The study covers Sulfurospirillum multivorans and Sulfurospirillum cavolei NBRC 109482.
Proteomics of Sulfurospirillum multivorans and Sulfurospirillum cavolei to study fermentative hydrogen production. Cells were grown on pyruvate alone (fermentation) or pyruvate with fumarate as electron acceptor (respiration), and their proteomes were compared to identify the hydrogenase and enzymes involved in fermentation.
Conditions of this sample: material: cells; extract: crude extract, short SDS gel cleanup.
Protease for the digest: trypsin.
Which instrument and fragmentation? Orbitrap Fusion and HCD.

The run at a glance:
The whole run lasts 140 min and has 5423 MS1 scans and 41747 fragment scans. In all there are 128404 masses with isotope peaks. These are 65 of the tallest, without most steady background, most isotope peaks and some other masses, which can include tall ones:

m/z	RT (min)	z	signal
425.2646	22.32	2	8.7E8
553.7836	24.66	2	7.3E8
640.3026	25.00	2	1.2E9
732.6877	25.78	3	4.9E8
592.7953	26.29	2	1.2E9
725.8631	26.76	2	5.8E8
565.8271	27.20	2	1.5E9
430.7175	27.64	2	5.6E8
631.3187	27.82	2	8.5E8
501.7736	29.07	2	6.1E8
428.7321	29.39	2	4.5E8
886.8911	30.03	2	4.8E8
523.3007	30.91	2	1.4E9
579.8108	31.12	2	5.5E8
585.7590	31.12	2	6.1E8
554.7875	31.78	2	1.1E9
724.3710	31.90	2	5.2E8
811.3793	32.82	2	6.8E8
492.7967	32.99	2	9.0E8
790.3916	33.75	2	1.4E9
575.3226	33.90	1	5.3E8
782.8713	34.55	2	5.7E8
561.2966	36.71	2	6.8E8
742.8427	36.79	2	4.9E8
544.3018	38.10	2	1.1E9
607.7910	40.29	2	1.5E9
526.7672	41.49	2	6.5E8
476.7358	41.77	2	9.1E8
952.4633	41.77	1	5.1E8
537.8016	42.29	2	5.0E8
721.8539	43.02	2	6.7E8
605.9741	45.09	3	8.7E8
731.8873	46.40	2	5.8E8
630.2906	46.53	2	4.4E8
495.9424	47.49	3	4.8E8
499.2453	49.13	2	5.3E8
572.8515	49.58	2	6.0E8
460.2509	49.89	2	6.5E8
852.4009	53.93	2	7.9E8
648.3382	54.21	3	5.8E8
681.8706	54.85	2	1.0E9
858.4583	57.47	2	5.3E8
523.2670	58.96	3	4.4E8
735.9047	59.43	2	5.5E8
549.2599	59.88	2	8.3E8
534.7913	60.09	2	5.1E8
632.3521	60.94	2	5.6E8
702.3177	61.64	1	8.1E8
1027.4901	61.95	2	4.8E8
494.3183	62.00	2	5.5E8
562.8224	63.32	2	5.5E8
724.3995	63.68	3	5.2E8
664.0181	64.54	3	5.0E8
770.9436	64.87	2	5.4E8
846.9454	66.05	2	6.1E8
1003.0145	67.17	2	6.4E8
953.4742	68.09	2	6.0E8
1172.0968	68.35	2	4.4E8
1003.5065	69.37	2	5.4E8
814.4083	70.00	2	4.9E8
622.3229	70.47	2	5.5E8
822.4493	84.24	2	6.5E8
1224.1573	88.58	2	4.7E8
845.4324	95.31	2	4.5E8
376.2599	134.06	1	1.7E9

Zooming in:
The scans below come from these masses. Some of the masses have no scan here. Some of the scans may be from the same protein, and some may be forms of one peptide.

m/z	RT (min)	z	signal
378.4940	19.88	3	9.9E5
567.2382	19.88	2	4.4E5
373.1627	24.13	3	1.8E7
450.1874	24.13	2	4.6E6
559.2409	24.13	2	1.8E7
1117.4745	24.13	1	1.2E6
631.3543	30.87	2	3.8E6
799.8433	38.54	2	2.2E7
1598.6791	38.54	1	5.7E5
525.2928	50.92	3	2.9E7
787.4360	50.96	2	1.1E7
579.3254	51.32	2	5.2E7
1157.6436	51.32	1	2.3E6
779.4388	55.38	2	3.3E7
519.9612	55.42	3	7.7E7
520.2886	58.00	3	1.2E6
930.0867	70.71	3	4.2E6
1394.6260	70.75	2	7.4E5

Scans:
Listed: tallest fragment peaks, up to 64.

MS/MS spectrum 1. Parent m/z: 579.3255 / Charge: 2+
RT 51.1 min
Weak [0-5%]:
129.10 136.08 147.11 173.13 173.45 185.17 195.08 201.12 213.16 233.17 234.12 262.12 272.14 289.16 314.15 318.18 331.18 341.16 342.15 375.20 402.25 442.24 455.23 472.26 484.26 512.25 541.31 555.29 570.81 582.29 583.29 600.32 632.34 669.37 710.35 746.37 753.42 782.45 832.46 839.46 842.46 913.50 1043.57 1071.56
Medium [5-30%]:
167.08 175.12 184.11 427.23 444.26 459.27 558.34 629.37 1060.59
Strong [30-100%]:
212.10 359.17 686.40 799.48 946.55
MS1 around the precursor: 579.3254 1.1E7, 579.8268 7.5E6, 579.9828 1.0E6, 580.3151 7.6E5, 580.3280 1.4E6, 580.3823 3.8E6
Possible peptides:
1) PNFIGAVGLNR | high
Source protein: Fumarate reductase iron-sulfur subunit (frdB, A0AA86ALI7)
Annotation:
m/z 175.12: y1
m/z 184.11: a2
m/z 195.08: b2-NH3
m/z 212.10: b2
m/z 234.12: internal NF-CO
m/z 262.12: internal NF
m/z 272.14: y2-NH3
m/z 289.16: y2
m/z 331.18: a3
m/z 341.16: b3-H2O
m/z 342.15: b3-NH3
m/z 359.17: b3
m/z 375.20: internal NFI
m/z 402.25: y3
m/z 442.24: y4-NH3
m/z 444.26: a4
m/z 455.23: b4-NH3
m/z 459.27: y4
m/z 472.26: b4
m/z 512.25: b5-NH3
m/z 541.31: y5-NH3
m/z 558.34: y5
m/z 570.81: p-NH3^2+
m/z 583.29: b6-NH3
m/z 600.32: b6
m/z 629.37: y6
m/z 669.37: y7-NH3
m/z 686.40: y7
m/z 782.45: y8-NH3
m/z 799.48: y8
m/z 946.55: y9
m/z 1043.57: y10-NH3
m/z 1060.59: y10

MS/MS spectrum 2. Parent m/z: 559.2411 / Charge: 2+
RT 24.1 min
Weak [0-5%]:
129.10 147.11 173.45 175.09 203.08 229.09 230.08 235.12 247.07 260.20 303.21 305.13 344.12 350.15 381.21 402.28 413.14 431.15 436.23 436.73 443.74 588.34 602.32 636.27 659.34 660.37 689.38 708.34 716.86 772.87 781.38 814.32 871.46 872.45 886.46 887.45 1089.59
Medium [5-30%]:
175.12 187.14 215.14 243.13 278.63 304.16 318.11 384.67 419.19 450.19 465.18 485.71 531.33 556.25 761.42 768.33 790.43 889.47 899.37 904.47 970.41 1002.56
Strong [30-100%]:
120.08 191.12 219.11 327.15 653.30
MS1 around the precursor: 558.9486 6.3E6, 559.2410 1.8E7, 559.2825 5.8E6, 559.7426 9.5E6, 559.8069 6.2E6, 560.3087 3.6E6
Possible peptides:
1) FAMDPHDER | high
Source protein: Fumarate reductase iron-sulfur subunit (frdB, A0AA86ALI7)
Annotation:
m/z 120.08: F immonium
m/z 175.09: internal AM-CO
m/z 175.12: y1
m/z 191.12: a2
m/z 203.08: internal AM
m/z 219.11: b2
m/z 235.12: internal PH
m/z 247.07: internal MD
m/z 278.63: y4^2+
m/z 304.16: y2
m/z 318.11: internal AMD
m/z 327.15: y5^2+
m/z 350.15: b6^2+
m/z 384.67: y6^2+
m/z 419.19: y3
m/z 450.19: y7^2+
m/z 465.18: b4
m/z 485.71: y8^2+
m/z 556.25: y4
m/z 636.27: y5-NH3
m/z 653.30: y5
m/z 768.33: y6
m/z 814.32: b7
m/z 899.37: y7
m/z 970.41: y8
Likely also present: TLNTTAQEIK (2+, m/z 559.81): y1 147.11, b2 215.14, y2 260.20, y5 588.34, y6 689.38, y7 790.43, y8 904.47

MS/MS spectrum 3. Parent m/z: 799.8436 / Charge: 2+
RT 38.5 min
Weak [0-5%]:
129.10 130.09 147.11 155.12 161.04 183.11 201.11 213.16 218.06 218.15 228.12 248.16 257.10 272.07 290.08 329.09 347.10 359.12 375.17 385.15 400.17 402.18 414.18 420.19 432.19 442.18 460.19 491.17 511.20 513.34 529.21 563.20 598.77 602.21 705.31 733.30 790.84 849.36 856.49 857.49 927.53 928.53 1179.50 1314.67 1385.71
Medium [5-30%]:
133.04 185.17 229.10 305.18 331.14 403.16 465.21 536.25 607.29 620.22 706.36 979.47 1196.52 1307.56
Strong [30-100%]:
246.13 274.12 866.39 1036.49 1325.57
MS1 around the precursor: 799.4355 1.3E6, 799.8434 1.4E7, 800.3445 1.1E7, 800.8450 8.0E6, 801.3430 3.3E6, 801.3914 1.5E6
Possible peptides:
1) C[Carbamidomethyl]IEC[Carbamidomethyl]GIC[Carbamidomethyl]VAAC[Carbamidomethyl]GTK | high
Source protein: Fumarate reductase iron-sulfur subunit (frdB, A0AA86ALI7)
Annotation:
m/z 129.10: y1-H2O
m/z 130.09: y1-NH3
m/z 133.04: a1
m/z 147.11: y1
m/z 218.06: internal C[Carbamidomethyl]G
m/z 246.13: a2
m/z 248.16: y2
m/z 272.07: internal EC[Carbamidomethyl]-H2O
m/z 274.12: b2
m/z 290.08: internal EC[Carbamidomethyl]
m/z 305.18: y3
m/z 329.09: internal EC[Carbamidomethyl]G-H2O
m/z 331.14: internal C[Carbamidomethyl]GI
m/z 347.10: internal EC[Carbamidomethyl]G
m/z 375.17: a3
m/z 385.15: b3-H2O
m/z 402.18: internal C[Carbamidomethyl]VAA
m/z 403.16: b3
m/z 460.19: internal IEC[Carbamidomethyl]G
m/z 465.21: y4
m/z 491.17: internal C[Carbamidomethyl]GIC[Carbamidomethyl]
m/z 536.25: y5
m/z 563.20: b4
m/z 598.77: y11^2+
m/z 602.21: b5-H2O
m/z 607.29: y6
m/z 620.22: b5
m/z 705.31: a6
m/z 706.36: y7
m/z 733.30: b6
m/z 790.84: p-H2O^2+
m/z 849.36: y8-NH3
m/z 866.39: y8
m/z 979.47: y9
m/z 1036.49: y10
m/z 1179.50: y11-NH3
m/z 1196.52: y11
m/z 1307.56: y12-H2O
m/z 1325.57: y12

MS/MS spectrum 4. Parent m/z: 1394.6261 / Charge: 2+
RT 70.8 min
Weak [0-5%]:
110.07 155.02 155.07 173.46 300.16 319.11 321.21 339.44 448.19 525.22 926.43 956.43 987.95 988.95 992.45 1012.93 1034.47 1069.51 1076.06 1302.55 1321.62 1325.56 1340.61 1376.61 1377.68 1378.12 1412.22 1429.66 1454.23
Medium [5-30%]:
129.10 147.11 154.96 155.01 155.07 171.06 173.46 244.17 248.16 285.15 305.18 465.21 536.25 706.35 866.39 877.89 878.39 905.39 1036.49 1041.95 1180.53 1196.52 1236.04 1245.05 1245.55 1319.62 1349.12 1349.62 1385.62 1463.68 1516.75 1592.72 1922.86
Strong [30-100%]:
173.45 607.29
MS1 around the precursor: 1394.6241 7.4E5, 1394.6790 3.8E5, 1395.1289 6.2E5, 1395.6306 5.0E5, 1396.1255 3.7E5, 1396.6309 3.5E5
Relative to scan 3, this peptide measures about 1189.56 Da heavier. Recurring here: scan 3's y4, y5, y6, y7, y8, y10, y11 and y12. Moved by the same mass: scan 3's b2 to 1463.68 (b12 here), b3 to 1592.72 (b13 here), b6 to 1922.86 (b16 here).
Possible peptides:
1) LADETFELDRC[Carbamidomethyl]IEC[Carbamidomethyl]GIC[Carbamidomethyl]VAAC[Carbamidomethyl]GTK | high
Source protein: Fumarate reductase iron-sulfur subunit (frdB, A0AA86ALI7)
Annotation:
m/z 129.10: y1-H2O
m/z 147.11: y1
m/z 248.16: y2
m/z 300.16: b3
m/z 305.18: y3
m/z 319.11: internal C[Carbamidomethyl]GT
m/z 448.19: y4-NH3
m/z 465.21: y4
m/z 536.25: y5
m/z 607.29: y6
m/z 706.35: y7
m/z 866.39: y8
m/z 877.89: y15^2+
m/z 878.39: y15^2+ iso1
m/z 905.39: b15^2+
m/z 1034.47: b9
m/z 1036.49: y10
m/z 1041.95: b17^2+
m/z 1180.53: y20^2+
m/z 1196.52: y11
m/z 1236.04: y21-H2O^2+
m/z 1245.05: y21^2+
m/z 1245.55: y21^2+ iso1
m/z 1302.55: y22^2+
m/z 1325.56: y12
m/z 1385.62: p-H2O^2+
m/z 1463.68: b12
m/z 1592.72: b13
m/z 1922.86: b16

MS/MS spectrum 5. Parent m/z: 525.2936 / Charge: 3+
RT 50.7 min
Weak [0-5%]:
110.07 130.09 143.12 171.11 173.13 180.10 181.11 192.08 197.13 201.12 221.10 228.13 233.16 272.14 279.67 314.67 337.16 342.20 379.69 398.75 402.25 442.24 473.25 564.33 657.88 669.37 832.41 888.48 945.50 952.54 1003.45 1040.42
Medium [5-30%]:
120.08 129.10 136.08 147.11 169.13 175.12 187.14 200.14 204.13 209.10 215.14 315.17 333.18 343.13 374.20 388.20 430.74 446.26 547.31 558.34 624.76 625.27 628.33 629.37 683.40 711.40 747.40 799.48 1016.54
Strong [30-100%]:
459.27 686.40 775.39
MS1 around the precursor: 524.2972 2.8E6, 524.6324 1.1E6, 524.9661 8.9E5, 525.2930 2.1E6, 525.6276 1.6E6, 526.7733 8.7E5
Compared with scan 1, this peptide measures about 416.22 Da heavier. Recurring here: that scan's y1, y3, y4, y5, y6, y7 and y8. Shifted by that mass: scan 1's b2 to 628.33 (b5 here), b3 to 775.39 (b6 here), b4 to 888.48 (b7 here), b6 to 1016.54 (b9 here).
Possible peptides:
1) LM[Oxidation]RPNFIGAVGLNR | high
Source protein: Fumarate reductase iron-sulfur subunit (frdB, A0AA86ALI7)
Annotation:
m/z 120.08: F immonium
m/z 143.12: internal IG-CO
m/z 171.11: internal IG
m/z 175.12: y1
m/z 197.13: b2-CH4SO
m/z 200.14: internal LN-CO
m/z 228.13: internal LN
m/z 272.14: y2-NH3
m/z 279.67: y5^2+
m/z 314.67: b5^2+
m/z 379.69: b6-NH3^2+
m/z 388.20: b6^2+
m/z 402.25: y3
m/z 442.24: y4-NH3
m/z 459.27: y4
m/z 473.25: b8^2+
m/z 558.34: y5
m/z 564.33: b5-CH4SO
m/z 628.33: b5
m/z 629.37: y6
m/z 669.37: y7-NH3
m/z 686.40: y7
m/z 711.40: b6-CH4SO
m/z 747.40: a6
m/z 775.39: b6
m/z 799.48: y8
m/z 888.48: b7
m/z 945.50: b8
m/z 952.54: b9-CH4SO
m/z 1016.54: b9

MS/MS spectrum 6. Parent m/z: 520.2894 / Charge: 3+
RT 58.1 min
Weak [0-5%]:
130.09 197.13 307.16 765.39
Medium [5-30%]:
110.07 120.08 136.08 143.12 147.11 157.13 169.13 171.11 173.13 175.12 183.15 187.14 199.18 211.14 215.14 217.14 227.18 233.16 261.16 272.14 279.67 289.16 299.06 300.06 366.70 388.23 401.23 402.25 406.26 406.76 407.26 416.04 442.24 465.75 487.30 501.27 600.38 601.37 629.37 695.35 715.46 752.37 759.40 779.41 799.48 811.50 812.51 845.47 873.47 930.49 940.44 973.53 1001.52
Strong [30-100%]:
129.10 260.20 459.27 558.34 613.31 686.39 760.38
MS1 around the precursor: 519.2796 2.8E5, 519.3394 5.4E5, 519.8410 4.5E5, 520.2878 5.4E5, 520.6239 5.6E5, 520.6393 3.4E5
Against scan 5, this peptide measures about 15.01 Da lighter. The peaks in common include that scan's y1, y3, y4, y5, y5^2+, y6, y7 and y8. Moved by the same mass, divided by the ion's charge: scan 5's b5 to 613.31, b5^2+ to 307.16, b6 to 760.38, b7 to 873.47, b8 to 930.49.
Possible peptides:
1) LMRPN[Deamidated]FIGAVGLNR | high
Source protein: Fumarate reductase iron-sulfur subunit (frdB, A0AA86ALI7)
Annotation:
m/z 120.08: F immonium
m/z 143.12: internal IG-CO
m/z 171.11: internal IG
m/z 175.12: y1
m/z 217.14: a2
m/z 233.16: internal FI-CO
m/z 261.16: internal FI
m/z 272.14: y2-NH3
m/z 279.67: y5^2+
m/z 289.16: y2
m/z 307.16: b5^2+
m/z 401.23: b3
m/z 402.25: y3
m/z 442.24: y4-NH3
m/z 459.27: y4
m/z 465.75: b8^2+
m/z 501.27: b9^2+
m/z 558.34: y5
m/z 613.31: b5
m/z 629.37: y6
m/z 686.39: y7
m/z 760.38: b6
m/z 799.48: y8
m/z 845.47: a7
m/z 873.47: b7
m/z 930.49: b8
m/z 973.53: a9
m/z 1001.52: b9

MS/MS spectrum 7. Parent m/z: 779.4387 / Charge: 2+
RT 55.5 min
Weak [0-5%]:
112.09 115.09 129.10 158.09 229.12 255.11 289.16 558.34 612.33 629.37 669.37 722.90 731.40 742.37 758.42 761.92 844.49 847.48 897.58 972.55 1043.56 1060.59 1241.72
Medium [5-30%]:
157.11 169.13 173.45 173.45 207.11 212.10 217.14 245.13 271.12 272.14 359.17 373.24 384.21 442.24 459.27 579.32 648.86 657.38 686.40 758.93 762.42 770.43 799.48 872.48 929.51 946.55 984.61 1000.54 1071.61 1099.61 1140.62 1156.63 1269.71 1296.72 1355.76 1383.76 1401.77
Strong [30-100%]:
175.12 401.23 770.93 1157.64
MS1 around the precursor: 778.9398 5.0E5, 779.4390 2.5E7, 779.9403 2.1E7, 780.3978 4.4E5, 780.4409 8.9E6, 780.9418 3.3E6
Against scan 6, this peptide measures about 0.98 Da lighter. Shared peaks include scan 6's b3, y1, y2, y4, y5, y6, y7 and y8. Moved by the same mass: that scan's b5 to 612.33, b7 to 872.48, b8 to 929.51, b9 to 1000.54.
Possible peptides:
1) LMRPNFIGAVGLNR | high
Source protein: Fumarate reductase iron-sulfur subunit (frdB, A0AA86ALI7)
Annotation:
m/z 112.09: R-NH3 immonium
m/z 157.11: y1-H2O
m/z 158.09: y1-NH3
m/z 175.12: y1
m/z 212.10: internal PN
m/z 217.14: a2
m/z 245.13: b2
m/z 272.14: y2-NH3
m/z 289.16: y2
m/z 359.17: internal PNF
m/z 373.24: a3
m/z 384.21: b3-NH3
m/z 401.23: b3
m/z 442.24: y4-NH3
m/z 459.27: y4
m/z 558.34: y5
m/z 579.32: y11^2+
m/z 612.33: b5
m/z 629.37: y6
m/z 648.86: y12-NH3^2+
m/z 657.38: y12^2+
m/z 669.37: y7-NH3
m/z 686.40: y7
m/z 722.90: y13^2+
m/z 742.37: b6-NH3
m/z 770.43: p-H2O^2+
m/z 770.93: p-NH3^2+
m/z 799.48: y8
m/z 844.49: a7
m/z 872.48: b7
m/z 929.51: b8
m/z 946.55: y9
m/z 972.55: a9
m/z 1000.54: b9
m/z 1043.56: y10-NH3
m/z 1060.59: y10
m/z 1071.61: a10
m/z 1099.61: b10
m/z 1140.62: y11-NH3
m/z 1156.63: b11
m/z 1157.64: y11
m/z 1241.72: a12
m/z 1269.71: b12
m/z 1296.72: y12-NH3
m/z 1355.76: a13
m/z 1383.76: b13

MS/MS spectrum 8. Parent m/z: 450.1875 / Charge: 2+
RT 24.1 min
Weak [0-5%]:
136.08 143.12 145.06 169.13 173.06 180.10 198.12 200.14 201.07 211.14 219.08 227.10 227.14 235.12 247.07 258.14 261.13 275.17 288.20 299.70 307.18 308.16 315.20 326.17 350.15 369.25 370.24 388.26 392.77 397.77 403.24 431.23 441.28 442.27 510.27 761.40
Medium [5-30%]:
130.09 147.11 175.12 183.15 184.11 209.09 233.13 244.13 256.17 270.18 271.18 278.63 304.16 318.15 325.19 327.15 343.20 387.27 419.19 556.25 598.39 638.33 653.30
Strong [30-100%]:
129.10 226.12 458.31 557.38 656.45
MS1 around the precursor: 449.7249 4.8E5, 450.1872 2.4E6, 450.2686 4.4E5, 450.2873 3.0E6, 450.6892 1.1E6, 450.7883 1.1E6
Relative to scan 2, this peptide measures about 218.11 Da lighter. The two peak together, so the shorter may have broken off the longer in the ion source. The peaks in common include that scan's y1, y2, y3, y4, y4^2+, y5 and y5^2+. Shifted by that mass: scan 2's b4 to 247.07 (b2 here).
Possible peptides:
1) MDPHDER | fairly high
Source protein: Fumarate reductase iron-sulfur subunit (frdB, A0AA86ALI7)
Annotation:
m/z 175.12: y1
m/z 219.08: a2
m/z 247.07: b2
m/z 278.63: y4^2+
m/z 304.16: y2
m/z 318.15: y5-H2O^2+
m/z 327.15: y5^2+
m/z 419.19: y3
m/z 556.25: y4
m/z 653.30: y5

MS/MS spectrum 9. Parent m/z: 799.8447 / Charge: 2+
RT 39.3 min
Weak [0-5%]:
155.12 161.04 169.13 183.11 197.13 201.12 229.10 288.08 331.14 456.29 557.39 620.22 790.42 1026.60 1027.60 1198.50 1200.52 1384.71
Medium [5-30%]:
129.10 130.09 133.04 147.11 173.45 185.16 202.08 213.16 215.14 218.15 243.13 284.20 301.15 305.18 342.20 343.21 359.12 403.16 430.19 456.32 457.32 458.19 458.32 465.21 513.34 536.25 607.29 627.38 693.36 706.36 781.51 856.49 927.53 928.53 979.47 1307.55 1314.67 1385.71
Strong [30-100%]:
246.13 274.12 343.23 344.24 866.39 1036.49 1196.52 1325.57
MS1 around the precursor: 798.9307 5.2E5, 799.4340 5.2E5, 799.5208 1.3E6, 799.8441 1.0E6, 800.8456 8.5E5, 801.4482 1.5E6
Same precursor as scan 3. Recurring here: that scan's y5, y6, y7, y8, y9, y10, y11 and y12.
Possible peptides:
1) C[Carbamidomethyl]IEC[Carbamidomethyl]GIC[Carbamidomethyl]VAAC[Carbamidomethyl]GTK | high
Source protein: Fumarate reductase iron-sulfur subunit (frdB, A0AA86ALI7)
Annotation:
m/z 129.10: y1-H2O
m/z 130.09: y1-NH3
m/z 133.04: a1
m/z 147.11: y1
m/z 215.14: internal IE-CO
m/z 243.13: internal IE
m/z 246.13: a2
m/z 274.12: b2
m/z 305.18: y3
m/z 331.14: internal C[Carbamidomethyl]GI
m/z 403.16: b3
m/z 465.21: y4
m/z 536.25: y5
m/z 607.29: y6
m/z 620.22: b5
m/z 706.36: y7
m/z 866.39: y8
m/z 979.47: y9
m/z 1036.49: y10
m/z 1196.52: y11
m/z 1307.55: y12-H2O
m/z 1325.57: y12

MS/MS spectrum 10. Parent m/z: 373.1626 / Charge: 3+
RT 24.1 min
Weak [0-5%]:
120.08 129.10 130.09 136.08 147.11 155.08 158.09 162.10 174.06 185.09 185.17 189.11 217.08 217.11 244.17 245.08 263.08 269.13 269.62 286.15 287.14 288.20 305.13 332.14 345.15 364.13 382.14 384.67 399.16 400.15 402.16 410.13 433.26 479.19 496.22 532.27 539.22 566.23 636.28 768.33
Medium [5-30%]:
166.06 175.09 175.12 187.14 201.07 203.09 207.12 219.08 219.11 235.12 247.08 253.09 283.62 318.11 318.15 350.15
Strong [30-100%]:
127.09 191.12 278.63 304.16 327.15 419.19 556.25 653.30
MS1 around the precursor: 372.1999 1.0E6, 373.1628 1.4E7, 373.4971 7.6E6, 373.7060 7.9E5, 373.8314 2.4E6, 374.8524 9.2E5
Same neutral mass as scan 2, at another charge and at about the same time. Recurring here: scan 2's y2, y3, y4, y4^2+, y5, y5^2+, y6 and y6^2+.
Possible peptides:
1) FAMDPHDER | high
Source protein: Fumarate reductase iron-sulfur subunit (frdB, A0AA86ALI7)
Annotation:
m/z 120.08: F immonium
m/z 158.09: y1-NH3
m/z 175.09: internal AM-CO
m/z 175.12: y1
m/z 191.12: a2
m/z 203.09: internal AM
m/z 207.12: internal PH-CO
m/z 217.08: internal DE-CO
m/z 219.08: internal MD-CO
m/z 219.11: b2
m/z 235.12: internal PH
m/z 245.08: internal DE
m/z 247.08: internal MD
m/z 253.09: internal HD
m/z 269.62: y4-H2O^2+
m/z 278.63: y4^2+
m/z 286.15: y2-H2O
m/z 287.14: y2-NH3
m/z 304.16: y2
m/z 318.11: internal AMD
m/z 318.15: y5-H2O^2+
m/z 327.15: y5^2+
m/z 350.15: internal DPH
m/z 364.13: internal HDE-H2O
m/z 382.14: internal HDE
m/z 384.67: y6^2+
m/z 402.16: y3-NH3
m/z 419.19: y3
m/z 479.19: internal PHDE
m/z 539.22: y4-NH3
m/z 556.25: y4
m/z 636.28: y5-NH3
m/z 653.30: y5
m/z 768.33: y6

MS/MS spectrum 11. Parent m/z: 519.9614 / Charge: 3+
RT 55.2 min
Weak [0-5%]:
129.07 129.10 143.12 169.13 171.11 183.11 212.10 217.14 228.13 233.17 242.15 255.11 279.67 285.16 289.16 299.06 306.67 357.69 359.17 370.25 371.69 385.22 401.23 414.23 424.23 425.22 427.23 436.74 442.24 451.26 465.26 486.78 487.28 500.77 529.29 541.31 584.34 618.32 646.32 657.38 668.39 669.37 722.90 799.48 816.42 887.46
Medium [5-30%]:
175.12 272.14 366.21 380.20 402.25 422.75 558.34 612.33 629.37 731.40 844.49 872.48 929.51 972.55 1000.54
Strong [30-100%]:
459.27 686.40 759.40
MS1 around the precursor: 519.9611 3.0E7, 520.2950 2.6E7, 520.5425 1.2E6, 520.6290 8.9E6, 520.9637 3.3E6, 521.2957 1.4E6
The same neutral mass as scan 7, at another charge and at about the same time. The peaks in common include scan 7's y2, y4, y5, y6, y7, y8, y12^2+ and y13^2+.
Possible peptides:
1) LMRPNFIGAVGLNR | high
Source protein: Fumarate reductase iron-sulfur subunit (frdB, A0AA86ALI7)
Annotation:
m/z 129.07: internal GA
m/z 143.12: internal IG-CO
m/z 171.11: internal IG
m/z 175.12: y1
m/z 212.10: internal PN
m/z 217.14: a2
m/z 228.13: internal LN
m/z 242.15: internal IGA
m/z 272.14: y2-NH3
m/z 279.67: y5^2+
m/z 285.16: internal GLN
m/z 289.16: y2
m/z 306.67: b5^2+
m/z 359.17: internal PNF
m/z 371.69: b6-NH3^2+
m/z 380.20: b6^2+
m/z 385.22: y3-NH3
m/z 401.23: b3
m/z 402.25: y3
m/z 436.74: b7^2+
m/z 442.24: y4-NH3
m/z 459.27: y4
m/z 465.26: b8^2+
m/z 500.77: b9^2+
m/z 541.31: y5-NH3
m/z 558.34: y5
m/z 584.34: a5
m/z 612.33: b5
m/z 629.37: y6
m/z 657.38: y12^2+
m/z 669.37: y7-NH3
m/z 686.40: y7
m/z 722.90: y13^2+
m/z 731.40: a6
m/z 759.40: b6
m/z 799.48: y8
m/z 844.49: a7
m/z 872.48: b7
m/z 929.51: b8
m/z 972.55: a9
m/z 1000.54: b9

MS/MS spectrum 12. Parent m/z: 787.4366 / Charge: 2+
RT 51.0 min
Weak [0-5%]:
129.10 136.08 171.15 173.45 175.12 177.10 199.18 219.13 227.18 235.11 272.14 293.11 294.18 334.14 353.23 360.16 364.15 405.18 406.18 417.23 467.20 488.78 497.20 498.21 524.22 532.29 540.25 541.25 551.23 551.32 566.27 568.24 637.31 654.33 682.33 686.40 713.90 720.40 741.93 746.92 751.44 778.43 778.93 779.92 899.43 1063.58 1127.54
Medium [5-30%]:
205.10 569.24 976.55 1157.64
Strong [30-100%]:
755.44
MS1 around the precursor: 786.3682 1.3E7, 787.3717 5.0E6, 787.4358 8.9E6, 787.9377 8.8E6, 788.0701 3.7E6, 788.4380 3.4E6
Compared with scan 7, this peptide measures about 16.00 Da heavier. The peaks in common include that scan's y1, y7 and y11. Shifted by that mass: that scan's b3 to 417.23.
Possible peptides:
1) LM[Oxidation]RPNFIGAVGLNR | low
Source protein: Fumarate reductase iron-sulfur subunit (frdB, A0AA86ALI7), if the peptide is right
Annotation:
m/z 175.12: y1
m/z 272.14: y2-NH3
m/z 353.23: b3-CH4SO
m/z 417.23: b3
m/z 686.40: y7
m/z 755.44: p-CH4SO^2+
m/z 778.43: p-H2O^2+
m/z 778.93: p-NH3^2+
m/z 1157.64: y11
Likely also present: IIFHDGSELDTASPQSIKEFK (3+, m/z 788.07): b2 227.18, y2 294.18, y4 551.32, y6 751.44, b8 899.43, y8 976.55, y9 1063.58, b10 1127.54

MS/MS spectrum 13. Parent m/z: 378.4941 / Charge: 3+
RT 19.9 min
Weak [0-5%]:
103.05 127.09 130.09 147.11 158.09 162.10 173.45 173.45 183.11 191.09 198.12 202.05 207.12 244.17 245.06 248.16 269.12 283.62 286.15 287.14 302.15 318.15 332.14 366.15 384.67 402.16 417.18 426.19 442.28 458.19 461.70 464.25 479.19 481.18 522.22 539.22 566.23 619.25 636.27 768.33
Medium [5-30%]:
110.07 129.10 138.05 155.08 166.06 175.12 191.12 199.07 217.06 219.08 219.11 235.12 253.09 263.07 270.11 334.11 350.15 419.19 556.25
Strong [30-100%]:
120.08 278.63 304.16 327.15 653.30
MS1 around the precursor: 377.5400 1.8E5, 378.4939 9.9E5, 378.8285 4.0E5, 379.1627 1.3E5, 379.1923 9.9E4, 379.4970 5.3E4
Compared with scan 2, this peptide measures about 15.99 Da heavier. Recurring here: scan 2's y2, y3, y4, y4^2+, y5, y5^2+, y6 and y6^2+. Moved by the same mass, divided by the ion's charge: scan 2's b4 to 481.18, y7^2+ to 458.19.
Possible peptides:
1) FAM[Oxidation]DPHDER | high
Source protein: Fumarate reductase iron-sulfur subunit (frdB, A0AA86ALI7)
Annotation:
m/z 110.07: H immonium
m/z 120.08: F immonium
m/z 158.09: y1-NH3
m/z 175.12: y1
m/z 191.09: internal AM[Oxidation]-CO
m/z 191.12: a2
m/z 207.12: internal PH-CO
m/z 219.08: internal AM[Oxidation]
m/z 219.11: b2
m/z 235.12: internal PH
m/z 253.09: internal HD
m/z 263.07: internal M[Oxidation]D
m/z 278.63: y4^2+
m/z 286.15: y2-H2O
m/z 287.14: y2-NH3
m/z 302.15: b3-CH4SO
m/z 304.16: y2
m/z 318.15: y5-H2O^2+
m/z 327.15: y5^2+
m/z 334.11: internal AM[Oxidation]D
m/z 350.15: internal DPH
m/z 366.15: b3
m/z 384.67: y6^2+
m/z 402.16: y3-NH3
m/z 417.18: b4-CH4SO
m/z 419.19: y3
m/z 426.19: y7-CH4SO^2+
m/z 458.19: y7^2+
m/z 479.19: internal PHDE
m/z 481.18: b4
m/z 539.22: y4-NH3
m/z 556.25: y4
m/z 636.27: y5-NH3
m/z 653.30: y5
m/z 768.33: y6

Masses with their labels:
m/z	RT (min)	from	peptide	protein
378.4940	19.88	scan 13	FAM[Oxidation]DPHDER	frdB
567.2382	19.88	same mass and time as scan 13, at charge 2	FAM[Oxidation]DPHDER	frdB
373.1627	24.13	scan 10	FAMDPHDER	frdB
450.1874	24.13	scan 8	MDPHDER	frdB
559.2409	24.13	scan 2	FAMDPHDER	frdB
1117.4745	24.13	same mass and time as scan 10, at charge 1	FAMDPHDER	frdB
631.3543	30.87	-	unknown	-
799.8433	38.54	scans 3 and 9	C[Carbamidomethyl]IEC[Carbamidomethyl]GIC[Carbamidomethyl]VAAC[Carbamidomethyl]GTK	frdB
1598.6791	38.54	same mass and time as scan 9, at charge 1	C[Carbamidomethyl]IEC[Carbamidomethyl]GIC[Carbamidomethyl]VAAC[Carbamidomethyl]GTK	frdB
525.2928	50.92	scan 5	LM[Oxidation]RPNFIGAVGLNR	frdB
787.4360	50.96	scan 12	LM[Oxidation]RPNFIGAVGLNR (uncertain)	frdB, if the peptide is right
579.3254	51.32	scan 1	PNFIGAVGLNR	frdB
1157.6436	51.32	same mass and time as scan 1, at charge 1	PNFIGAVGLNR	frdB
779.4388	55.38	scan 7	LMRPNFIGAVGLNR	frdB
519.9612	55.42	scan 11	LMRPNFIGAVGLNR	frdB
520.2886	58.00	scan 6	LMRPN[Deamidated]FIGAVGLNR	frdB
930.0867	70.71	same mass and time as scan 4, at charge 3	LADETFELDRC[Carbamidomethyl]IEC[Carbamidomethyl]GIC[Carbamidomethyl]VAAC[Carbamidomethyl]GTK	frdB
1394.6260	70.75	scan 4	LADETFELDRC[Carbamidomethyl]IEC[Carbamidomethyl]GIC[Carbamidomethyl]VAAC[Carbamidomethyl]GTK	frdB

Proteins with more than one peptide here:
- Scans 1, 2, 3, 4, 5, 6, 7, 8, 9, 10, 11 and 13: 6 peptides of Fumarate reductase iron-sulfur subunit (frdB, A0AA86ALI7). These scans cover residues 132-169 and 173-181 of its 230 residues. Scan 12 may belong here too.